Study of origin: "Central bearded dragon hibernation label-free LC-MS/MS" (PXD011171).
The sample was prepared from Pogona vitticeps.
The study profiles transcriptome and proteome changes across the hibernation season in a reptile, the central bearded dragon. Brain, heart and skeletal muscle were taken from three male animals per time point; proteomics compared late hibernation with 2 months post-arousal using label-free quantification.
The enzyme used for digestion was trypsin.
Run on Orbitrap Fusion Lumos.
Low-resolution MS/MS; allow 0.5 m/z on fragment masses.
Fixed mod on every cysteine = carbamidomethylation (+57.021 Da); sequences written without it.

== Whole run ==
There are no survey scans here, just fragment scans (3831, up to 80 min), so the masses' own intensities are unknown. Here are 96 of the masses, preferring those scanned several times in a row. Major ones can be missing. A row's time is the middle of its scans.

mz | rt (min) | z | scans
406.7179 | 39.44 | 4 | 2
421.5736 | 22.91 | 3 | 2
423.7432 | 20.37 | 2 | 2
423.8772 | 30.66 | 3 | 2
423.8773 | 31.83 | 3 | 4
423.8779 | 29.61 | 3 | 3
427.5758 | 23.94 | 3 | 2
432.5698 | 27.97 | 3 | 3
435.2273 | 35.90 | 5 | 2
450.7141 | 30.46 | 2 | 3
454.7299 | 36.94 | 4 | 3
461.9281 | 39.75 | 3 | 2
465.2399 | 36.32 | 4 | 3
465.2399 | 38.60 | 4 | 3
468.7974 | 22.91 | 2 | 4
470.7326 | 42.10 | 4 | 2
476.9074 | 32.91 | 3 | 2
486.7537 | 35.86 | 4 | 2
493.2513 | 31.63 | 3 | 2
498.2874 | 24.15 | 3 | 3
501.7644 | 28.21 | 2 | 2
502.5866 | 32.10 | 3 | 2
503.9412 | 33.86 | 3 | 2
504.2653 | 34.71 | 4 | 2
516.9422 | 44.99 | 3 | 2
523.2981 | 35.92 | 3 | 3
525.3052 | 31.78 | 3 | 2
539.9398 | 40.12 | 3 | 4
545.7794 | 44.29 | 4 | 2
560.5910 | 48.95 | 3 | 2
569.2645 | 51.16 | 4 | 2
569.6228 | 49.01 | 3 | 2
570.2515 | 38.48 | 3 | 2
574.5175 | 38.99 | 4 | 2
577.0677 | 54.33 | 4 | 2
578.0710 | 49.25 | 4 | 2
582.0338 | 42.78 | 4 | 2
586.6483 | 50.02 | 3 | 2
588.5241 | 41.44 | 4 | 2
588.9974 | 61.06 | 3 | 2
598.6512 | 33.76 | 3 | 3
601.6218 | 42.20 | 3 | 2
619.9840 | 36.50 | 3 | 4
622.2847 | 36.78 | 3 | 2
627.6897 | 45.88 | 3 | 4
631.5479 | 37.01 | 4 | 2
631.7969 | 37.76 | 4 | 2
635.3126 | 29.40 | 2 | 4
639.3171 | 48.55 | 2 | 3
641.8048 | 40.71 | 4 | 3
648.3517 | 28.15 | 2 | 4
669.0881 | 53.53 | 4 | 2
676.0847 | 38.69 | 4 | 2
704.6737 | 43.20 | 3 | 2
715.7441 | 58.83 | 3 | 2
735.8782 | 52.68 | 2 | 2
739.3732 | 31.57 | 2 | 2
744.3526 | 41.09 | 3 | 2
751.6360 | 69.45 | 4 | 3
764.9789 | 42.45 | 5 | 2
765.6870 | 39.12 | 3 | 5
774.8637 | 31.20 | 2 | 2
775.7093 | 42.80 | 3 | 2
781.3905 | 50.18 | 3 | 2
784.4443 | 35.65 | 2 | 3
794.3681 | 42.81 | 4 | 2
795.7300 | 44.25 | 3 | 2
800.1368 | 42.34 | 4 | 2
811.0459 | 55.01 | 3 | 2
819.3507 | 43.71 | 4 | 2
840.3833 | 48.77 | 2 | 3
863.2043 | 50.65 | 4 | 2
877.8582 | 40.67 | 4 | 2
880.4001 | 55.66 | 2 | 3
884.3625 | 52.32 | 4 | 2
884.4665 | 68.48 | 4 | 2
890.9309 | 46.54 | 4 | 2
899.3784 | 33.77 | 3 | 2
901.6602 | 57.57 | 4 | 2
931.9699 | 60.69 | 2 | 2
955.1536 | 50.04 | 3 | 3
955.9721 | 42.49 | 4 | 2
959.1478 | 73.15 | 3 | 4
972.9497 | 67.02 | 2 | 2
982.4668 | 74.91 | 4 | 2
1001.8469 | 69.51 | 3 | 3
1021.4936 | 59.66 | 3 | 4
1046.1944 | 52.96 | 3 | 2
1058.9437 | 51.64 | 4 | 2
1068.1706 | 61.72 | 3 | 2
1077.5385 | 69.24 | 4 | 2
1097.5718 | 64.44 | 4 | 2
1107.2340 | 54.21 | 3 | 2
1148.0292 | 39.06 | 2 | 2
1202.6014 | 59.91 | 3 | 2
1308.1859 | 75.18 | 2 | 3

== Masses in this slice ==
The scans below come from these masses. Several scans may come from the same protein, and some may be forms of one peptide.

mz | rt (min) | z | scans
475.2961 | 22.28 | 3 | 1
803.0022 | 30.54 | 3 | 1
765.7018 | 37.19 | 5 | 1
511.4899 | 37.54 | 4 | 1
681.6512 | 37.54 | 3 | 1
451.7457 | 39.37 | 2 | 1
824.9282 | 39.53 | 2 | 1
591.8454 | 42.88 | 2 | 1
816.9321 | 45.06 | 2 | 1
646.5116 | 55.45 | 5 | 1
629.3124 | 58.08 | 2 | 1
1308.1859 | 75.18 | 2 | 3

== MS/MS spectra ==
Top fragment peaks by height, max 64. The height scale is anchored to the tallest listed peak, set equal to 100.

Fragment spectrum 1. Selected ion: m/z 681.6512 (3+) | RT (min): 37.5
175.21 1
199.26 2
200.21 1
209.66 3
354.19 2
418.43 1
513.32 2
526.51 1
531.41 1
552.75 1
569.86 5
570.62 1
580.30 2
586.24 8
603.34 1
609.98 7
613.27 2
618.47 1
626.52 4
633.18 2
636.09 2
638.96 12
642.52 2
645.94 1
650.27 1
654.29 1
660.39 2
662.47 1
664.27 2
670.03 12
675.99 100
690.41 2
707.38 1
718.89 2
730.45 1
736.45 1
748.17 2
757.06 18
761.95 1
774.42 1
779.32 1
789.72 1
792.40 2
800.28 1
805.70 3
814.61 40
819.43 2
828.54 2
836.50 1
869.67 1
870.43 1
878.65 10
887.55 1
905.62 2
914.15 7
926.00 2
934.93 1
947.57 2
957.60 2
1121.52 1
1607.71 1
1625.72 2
Interpretation: ESAKDFNISSQESSDSRR
Confidence in the match: 0.99
Source protein: Cytochrome b-c1 complex subunit Rieske, mitochondrial (UQCRFS1, A0A6J0V2W8)
Peak labels:
- 209.66: y(3)^2+
- 354.19: y(6)^2+
- 513.32: b(5)-18
- 569.86: y(10)^2+
- 586.24: y(15)^3+
- 609.98: y(16)^3+
- 626.52: y(11)^2+
- 638.96: y(17)^3+
- 675.99: precursor-18^3+
- 757.06: y(13)^2+
- 814.61: y(14)^2+
- 819.43: y(7)-17
- 878.65: y(15)^2+
- 914.15: y(16)^2+
- 957.60: y(17)^2+

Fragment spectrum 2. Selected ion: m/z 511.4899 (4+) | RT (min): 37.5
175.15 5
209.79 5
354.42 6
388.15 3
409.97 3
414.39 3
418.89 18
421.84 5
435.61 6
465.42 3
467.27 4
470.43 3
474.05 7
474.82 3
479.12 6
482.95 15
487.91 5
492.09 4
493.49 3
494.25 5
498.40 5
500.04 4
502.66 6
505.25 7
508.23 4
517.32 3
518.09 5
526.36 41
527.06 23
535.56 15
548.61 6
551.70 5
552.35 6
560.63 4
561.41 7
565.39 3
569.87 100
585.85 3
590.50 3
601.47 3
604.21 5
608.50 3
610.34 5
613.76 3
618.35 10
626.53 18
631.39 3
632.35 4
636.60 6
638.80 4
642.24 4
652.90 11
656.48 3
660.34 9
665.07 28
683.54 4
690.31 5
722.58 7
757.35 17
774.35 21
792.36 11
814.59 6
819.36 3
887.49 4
The same neutral mass as scan 1, in a different charge state and at about the same time. Shared peaks include scan 1's y(10)^2+, y(11)^2+ and y(13)^2+.
Interpretation: ESAKDFNISSQESSDSRR
Confidence in the match: 0.99
Source protein: Cytochrome b-c1 complex subunit Rieske, mitochondrial (UQCRFS1, A0A6J0V2W8)
Peak labels:
- 175.15: y(1)
- 418.89: y(7)^2+
- 482.95: y(8)^2+
- 526.36: y(9)^2+
- 569.87: y(10)^2+
- 626.53: y(11)^2+
- 757.35: y(13)^2+
- 774.35: b(7)-18
- 792.36: b(7)

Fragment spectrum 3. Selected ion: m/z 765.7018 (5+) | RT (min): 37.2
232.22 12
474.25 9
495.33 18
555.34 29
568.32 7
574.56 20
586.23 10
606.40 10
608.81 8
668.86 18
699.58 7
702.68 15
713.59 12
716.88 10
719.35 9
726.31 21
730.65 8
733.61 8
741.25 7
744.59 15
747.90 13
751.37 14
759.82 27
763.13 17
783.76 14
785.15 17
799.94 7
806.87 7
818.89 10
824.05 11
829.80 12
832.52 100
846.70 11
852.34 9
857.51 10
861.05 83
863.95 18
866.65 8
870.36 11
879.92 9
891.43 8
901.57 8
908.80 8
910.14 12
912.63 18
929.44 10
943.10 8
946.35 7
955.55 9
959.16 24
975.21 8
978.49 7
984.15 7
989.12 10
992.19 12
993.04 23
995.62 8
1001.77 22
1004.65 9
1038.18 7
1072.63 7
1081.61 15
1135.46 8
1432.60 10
Interpretation: CQCHPGYSGVRCEEPPSCPDDCNDQGRCVDGR
Confidence in the match: 0.90
Source protein: Tenascin-X isoform X1 (TNXB, A0ABM5FGU7)
Peak labels:
- 232.22: y(2)
- 474.25: y(8)^2+
- 568.32: b(4)-18
- 586.23: b(4)
- 606.40: y(5)
- 668.86: y(11)^2+
- 702.68: y(18)^3+
- 726.31: y(12)^2+
- 783.76: y(13)^2+
- 832.52: y(14)^2+
- 861.05: b(14)^2+
- 912.63: y(15)^2+
- 929.44: y(8)-18
- 995.62: y(17)-18^2+
- 1001.77: b(17)^2+
- 1004.65: y(17)^2+
- 1072.63: b(18)-18^2+
- 1081.61: b(18)^2+

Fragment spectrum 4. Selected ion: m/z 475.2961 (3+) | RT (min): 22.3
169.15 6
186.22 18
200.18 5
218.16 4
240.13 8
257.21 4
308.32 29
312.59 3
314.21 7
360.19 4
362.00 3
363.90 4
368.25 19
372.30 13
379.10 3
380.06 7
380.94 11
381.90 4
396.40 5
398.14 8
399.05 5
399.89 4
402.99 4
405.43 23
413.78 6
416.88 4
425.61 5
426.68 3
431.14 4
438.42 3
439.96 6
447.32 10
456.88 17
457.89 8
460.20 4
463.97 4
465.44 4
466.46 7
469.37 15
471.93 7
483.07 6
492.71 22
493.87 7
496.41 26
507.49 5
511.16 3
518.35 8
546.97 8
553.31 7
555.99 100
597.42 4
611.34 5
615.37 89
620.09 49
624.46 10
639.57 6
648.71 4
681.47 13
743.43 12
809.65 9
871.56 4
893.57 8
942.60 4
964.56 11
Interpretation: GKKPAAKKPASAAAK
Confidence in the match: 0.99
Source protein: Histone H1.2-like (LOC110088264, A0A6J0V3M5)
Peak labels:
- 169.15: b(2)-17
- 186.22: b(2)
- 200.18: y(2)-18
- 218.16: y(2)
- 308.32: y(7)^2+
- 314.21: b(3)
- 360.19: y(4)
- 372.30: y(8)^2+
- 405.43: b(8)^2+
- 447.32: y(5)
- 469.37: precursor-18^3+
- 471.93: y(10)^2+
- 507.49: y(11)^2+
- 518.35: y(6)
- 553.31: b(6)
- 555.99: y(12)^2+
- 597.42: y(7)-18
- 615.37: y(7)
- 620.09: y(13)^2+
- 639.57: b(14)^2+
- 681.47: b(7)
- 743.43: y(8)
- 809.65: b(8)
- 871.56: y(9)
- 942.60: y(10)

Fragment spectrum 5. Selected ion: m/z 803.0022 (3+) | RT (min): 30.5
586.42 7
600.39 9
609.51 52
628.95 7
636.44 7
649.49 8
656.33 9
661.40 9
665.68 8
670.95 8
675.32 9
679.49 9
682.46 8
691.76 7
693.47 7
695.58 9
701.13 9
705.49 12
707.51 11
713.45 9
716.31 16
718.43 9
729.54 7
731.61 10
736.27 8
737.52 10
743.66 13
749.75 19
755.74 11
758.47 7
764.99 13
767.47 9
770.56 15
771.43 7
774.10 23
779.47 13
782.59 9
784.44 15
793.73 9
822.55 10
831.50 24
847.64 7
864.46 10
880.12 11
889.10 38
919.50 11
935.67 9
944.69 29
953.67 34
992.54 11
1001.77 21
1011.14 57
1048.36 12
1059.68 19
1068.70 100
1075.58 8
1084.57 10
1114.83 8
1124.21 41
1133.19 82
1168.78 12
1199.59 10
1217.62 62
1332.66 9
Interpretation: no confident match

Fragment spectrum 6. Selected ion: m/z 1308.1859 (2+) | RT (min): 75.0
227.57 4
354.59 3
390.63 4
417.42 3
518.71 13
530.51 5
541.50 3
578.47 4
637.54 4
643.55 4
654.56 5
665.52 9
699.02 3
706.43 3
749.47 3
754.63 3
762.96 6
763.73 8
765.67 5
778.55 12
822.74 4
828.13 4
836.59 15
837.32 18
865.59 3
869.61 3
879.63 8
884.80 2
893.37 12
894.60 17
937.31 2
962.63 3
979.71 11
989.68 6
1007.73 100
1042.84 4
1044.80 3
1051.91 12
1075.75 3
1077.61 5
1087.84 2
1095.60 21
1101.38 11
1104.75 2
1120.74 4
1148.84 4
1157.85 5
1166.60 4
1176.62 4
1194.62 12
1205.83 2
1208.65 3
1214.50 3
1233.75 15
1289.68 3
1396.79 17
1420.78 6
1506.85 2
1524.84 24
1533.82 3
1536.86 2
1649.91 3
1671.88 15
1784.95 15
Interpretation: KGPAPSNLEIPEYQFISDDVILLG
Confidence in the match: 0.99
Source protein: Cytochrome b-c1 complex subunit Rieske, mitochondrial (UQCRFS1, A0A6J0V2W8)
Peak labels:
- 762.96: b(14)^2+
- 836.59: b(15)^2+
- 893.37: b(16)^2+
- 894.60: b(9)
- 979.71: a(10)
- 989.68: b(10)-18
- 1007.73: b(10)
- 1051.91: b(19)^2+
- 1101.38: b(20)^2+
- 1104.75: b(11)
- 1233.75: b(12)
- 1396.79: b(13)
- 1506.85: b(14)-18
- 1524.84: b(14)
- 1671.88: b(15)
- 1784.95: b(16)

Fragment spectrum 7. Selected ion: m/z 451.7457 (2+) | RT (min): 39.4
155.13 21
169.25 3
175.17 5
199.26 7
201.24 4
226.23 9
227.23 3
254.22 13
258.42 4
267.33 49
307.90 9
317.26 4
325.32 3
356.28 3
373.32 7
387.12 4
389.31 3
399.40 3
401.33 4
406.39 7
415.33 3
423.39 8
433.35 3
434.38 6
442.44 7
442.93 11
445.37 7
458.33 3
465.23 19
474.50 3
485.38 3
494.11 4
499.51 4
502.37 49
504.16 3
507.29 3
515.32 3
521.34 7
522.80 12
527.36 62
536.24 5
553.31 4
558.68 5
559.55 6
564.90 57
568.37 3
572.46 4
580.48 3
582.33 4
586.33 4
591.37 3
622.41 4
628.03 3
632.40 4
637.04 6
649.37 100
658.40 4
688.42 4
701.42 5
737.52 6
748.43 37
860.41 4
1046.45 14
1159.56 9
Interpretation: GPVFGQAAR
Confidence in the match: 0.99
Source protein: Cytochrome b-c1 complex subunit Rieske, mitochondrial (UQCRFS1, A0A6J0V2W8)
Peak labels:
- 155.13: b(2)
- 175.17: y(1)
- 226.23: a(3)
- 254.22: b(3)
- 317.26: y(3)
- 325.32: y(6)^2+
- 373.32: a(4)
- 401.33: b(4)
- 423.39: y(8)^2+
- 442.93: precursor-18^2+
- 445.37: y(4)
- 458.33: b(5)
- 485.38: y(5)-17
- 502.37: y(5)
- 568.37: b(6)-18
- 586.33: b(6)
- 632.40: y(6)-17
- 649.37: y(6)
- 748.43: y(7)

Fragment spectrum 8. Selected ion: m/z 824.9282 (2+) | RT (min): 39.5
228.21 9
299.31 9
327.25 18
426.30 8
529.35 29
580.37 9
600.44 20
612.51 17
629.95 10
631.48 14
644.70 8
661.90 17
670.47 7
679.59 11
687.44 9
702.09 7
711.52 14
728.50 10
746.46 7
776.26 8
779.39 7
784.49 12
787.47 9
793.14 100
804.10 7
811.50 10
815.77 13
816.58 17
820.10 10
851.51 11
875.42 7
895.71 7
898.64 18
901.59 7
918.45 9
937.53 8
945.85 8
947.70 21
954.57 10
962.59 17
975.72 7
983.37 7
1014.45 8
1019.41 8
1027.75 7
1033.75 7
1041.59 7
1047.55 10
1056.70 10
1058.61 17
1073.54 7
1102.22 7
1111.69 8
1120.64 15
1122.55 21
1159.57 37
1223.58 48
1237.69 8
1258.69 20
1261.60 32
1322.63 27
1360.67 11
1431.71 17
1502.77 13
Interpretation: GGLVVTCSM[Oxidation]KAPASVR
Confidence in the match: 0.99
Source protein: Cytochrome b-c1 complex subunit Rieske, mitochondrial (UQCRFS1, A0A6J0V2W8)
Peak labels:
- 228.21: b(3)
- 299.31: a(4)
- 327.25: b(4)
- 426.30: b(5)
- 529.35: y(5)
- 600.44: y(6)
- 612.51: y(11)^2+
- 661.90: y(12)^2+
- 687.44: b(7)
- 711.52: y(13)^2+ or y(7)-17
- 728.50: y(7)
- 746.46: a(8)
- 787.47: y(15)-18^2+
- 815.77: precursor-18^2+
- 875.42: y(8)
- 962.59: y(9)
- 1120.64: b(11)
- 1122.55: y(10)
- 1223.58: y(11)
- 1322.63: y(12)

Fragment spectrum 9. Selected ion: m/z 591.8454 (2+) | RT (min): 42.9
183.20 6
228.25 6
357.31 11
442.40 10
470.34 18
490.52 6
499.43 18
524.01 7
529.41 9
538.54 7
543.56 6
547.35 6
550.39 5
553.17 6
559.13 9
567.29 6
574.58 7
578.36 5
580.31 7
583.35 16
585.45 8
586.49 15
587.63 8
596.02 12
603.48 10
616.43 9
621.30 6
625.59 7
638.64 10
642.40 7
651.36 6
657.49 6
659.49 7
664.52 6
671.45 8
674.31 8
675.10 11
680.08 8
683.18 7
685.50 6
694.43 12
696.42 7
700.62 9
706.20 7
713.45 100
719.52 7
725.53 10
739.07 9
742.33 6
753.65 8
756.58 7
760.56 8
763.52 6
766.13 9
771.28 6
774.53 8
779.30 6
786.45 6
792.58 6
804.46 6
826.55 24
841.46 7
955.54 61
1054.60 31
Interpretation: KVELPSVSPAR
Confidence in the match: 0.99
Source protein: Elongation factor 1-delta (LOC110070155, A0A6J0SAQ1)
Peak labels:
- 357.31: b(3)
- 442.40: a(4)
- 470.34: b(4)
- 529.41: y(5)
- 550.39: b(5)-17
- 567.29: b(5)
- 616.43: y(6)
- 696.42: y(7)-17
- 713.45: y(7)
- 725.53: a(7)
- 753.65: b(7)
- 826.55: y(8)
- 955.54: y(9)
- 1054.60: y(10)

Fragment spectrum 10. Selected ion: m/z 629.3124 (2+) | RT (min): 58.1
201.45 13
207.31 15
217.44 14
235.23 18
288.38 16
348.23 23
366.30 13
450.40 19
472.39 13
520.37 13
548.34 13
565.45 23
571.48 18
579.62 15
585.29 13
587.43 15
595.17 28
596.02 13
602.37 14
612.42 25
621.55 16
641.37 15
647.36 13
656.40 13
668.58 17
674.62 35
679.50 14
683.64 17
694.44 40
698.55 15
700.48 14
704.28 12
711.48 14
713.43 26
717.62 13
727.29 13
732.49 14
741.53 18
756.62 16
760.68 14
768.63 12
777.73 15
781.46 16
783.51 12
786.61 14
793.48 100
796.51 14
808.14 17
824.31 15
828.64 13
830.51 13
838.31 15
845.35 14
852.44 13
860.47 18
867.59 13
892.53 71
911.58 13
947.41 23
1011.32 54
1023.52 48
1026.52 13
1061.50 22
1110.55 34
Interpretation: FSMVVEDGFVK
Confidence in the match: 0.99
Source protein: Peroxiredoxin-5 (PRDX5, A0A6J0UH51)
Peak labels:
- 207.31: a(2)
- 235.23: b(2)
- 348.23: b(3)-18
- 366.30: b(3)
- 450.40: y(4)
- 548.34: y(5)-17
- 565.45: y(5)
- 694.44: y(6)
- 793.48: y(7)
- 892.53: y(8)
- 1023.52: y(9)
- 1110.55: y(10)

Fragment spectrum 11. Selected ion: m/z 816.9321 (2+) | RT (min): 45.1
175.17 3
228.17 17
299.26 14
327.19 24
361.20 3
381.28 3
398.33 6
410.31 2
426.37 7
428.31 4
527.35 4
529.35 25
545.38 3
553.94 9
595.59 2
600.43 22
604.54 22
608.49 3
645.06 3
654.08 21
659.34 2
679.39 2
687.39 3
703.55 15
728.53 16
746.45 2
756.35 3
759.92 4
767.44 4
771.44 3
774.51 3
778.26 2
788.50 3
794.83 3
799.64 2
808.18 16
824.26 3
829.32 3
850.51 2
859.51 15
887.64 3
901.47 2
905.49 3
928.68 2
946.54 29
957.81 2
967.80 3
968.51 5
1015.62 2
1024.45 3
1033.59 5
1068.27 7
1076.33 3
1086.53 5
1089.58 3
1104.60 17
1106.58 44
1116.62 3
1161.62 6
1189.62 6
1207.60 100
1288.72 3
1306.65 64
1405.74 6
Relative to scan 8, the neutral mass is about 15.99 Da lighter. Shared peaks include that scan's b(3), b(4), b(5), b(7), y(5), y(6) and y(7). Shifted by that mass: scan 8's b(11) to 1104.60, y(8) to 859.51, y(9) to 946.54, y(10) to 1106.58, y(11) to 1207.60.
Interpretation: GGLVVTCSMKAPASVR
Confidence in the match: 0.99
Source protein: Cytochrome b-c1 complex subunit Rieske, mitochondrial (UQCRFS1, A0A6J0V2W8)
Peak labels:
- 175.17: y(1)
- 228.17: b(3)
- 299.26: a(4)
- 327.19: b(4)
- 361.20: y(3)
- 398.33: a(5)
- 426.37: b(5)
- 527.35: b(6)
- 529.35: y(5)
- 553.94: y(10)^2+
- 600.43: y(6)
- 604.54: y(11)^2+
- 654.08: y(12)^2+
- 659.34: a(7)
- 687.39: b(7)
- 703.55: y(13)^2+
- 728.53: y(7)
- 746.45: a(8)
- 756.35: b(8)-18
- 759.92: y(14)^2+
- 774.51: b(8)
- 788.50: y(15)^2+
- 808.18: precursor-18^2+
- 859.51: y(8)
- 905.49: b(9)
- 946.54: y(9)
- 1015.62: b(10)-18
- 1033.59: b(10)
- 1086.53: b(11)-18
- 1089.58: y(10)-17
- 1104.60: b(11)
- 1106.58: y(10)
- 1189.62: y(11)-18
- 1207.60: y(11)
- 1288.72: y(12)-18
- 1306.65: y(12)
- 1405.74: y(13)

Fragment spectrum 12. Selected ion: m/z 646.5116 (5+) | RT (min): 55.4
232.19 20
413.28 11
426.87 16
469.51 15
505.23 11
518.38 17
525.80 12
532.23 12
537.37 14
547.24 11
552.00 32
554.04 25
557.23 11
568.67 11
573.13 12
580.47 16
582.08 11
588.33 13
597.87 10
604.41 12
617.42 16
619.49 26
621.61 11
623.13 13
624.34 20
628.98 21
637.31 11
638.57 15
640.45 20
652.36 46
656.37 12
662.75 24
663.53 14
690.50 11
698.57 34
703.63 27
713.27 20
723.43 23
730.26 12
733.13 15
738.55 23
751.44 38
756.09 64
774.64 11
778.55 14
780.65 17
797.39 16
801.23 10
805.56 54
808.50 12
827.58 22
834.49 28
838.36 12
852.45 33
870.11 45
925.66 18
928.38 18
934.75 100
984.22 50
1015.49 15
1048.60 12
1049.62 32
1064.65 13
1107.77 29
Interpretation: SRGFGFVTYSCVEEVDASMAARPHKVDGR
Confidence in the match: 0.99
Source protein: Heterogeneous nuclear ribonucleoprotein A3 isoform X1 (HNRNPA3, A0ABM5EU15)
Peak labels:
- 232.19: y(2)
- 426.87: b(8)^2+
- 505.23: b(5)
- 518.38: y(9)^2+
- 552.00: b(10)^2+
- 554.04: y(10)^2+
- 619.49: y(11)^2+
- 652.36: b(6)
- 698.57: y(13)^2+
- 751.44: b(7)
- 756.09: y(14)^2+
- 805.56: y(15)^2+
- 808.50: y(7)
- 852.45: b(8)
- 870.11: y(16)^2+
- 934.75: y(17)^2+
- 984.22: y(18)^2+
- 1015.49: b(9)
- 1107.77: y(20)^2+

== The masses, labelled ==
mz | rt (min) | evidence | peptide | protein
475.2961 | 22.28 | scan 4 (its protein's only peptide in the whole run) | GKKPAAKKPASAAAK | Histone H1.2-like (A0A6J0V3M5) (rests on one peptide)
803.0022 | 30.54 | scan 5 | not assigned | -
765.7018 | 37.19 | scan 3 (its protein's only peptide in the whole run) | CQCHPGYSGVRCEEPPSCPDDCNDQGRCVDGR | TNXB (rests on one peptide)
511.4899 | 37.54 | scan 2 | ESAKDFNISSQESSDSRR | UQCRFS1
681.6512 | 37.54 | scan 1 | ESAKDFNISSQESSDSRR | UQCRFS1
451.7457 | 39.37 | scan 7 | GPVFGQAAR | UQCRFS1
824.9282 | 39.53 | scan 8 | GGLVVTCSM[Oxidation]KAPASVR | UQCRFS1
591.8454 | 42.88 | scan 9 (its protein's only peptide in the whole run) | KVELPSVSPAR | Elongation factor 1-delta (A0A6J0SAQ1) (rests on one peptide)
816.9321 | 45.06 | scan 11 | GGLVVTCSMKAPASVR | UQCRFS1
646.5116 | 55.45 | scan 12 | SRGFGFVTYSCVEEVDASMAARPHKVDGR | HNRNPA3
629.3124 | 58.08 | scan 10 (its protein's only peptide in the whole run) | FSMVVEDGFVK | PRDX5 (rests on one peptide)
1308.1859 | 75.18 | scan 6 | KGPAPSNLEIPEYQFISDDVILLG | UQCRFS1

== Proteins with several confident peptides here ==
- Scans 1, 2, 6, 7, 8 and 11: 4 peptides of Cytochrome b-c1 complex subunit Rieske, mitochondrial (UQCRFS1, A0A6J0V2W8). These scans cover residues 45-69, 86-103 and 243-266 of its 266 residues.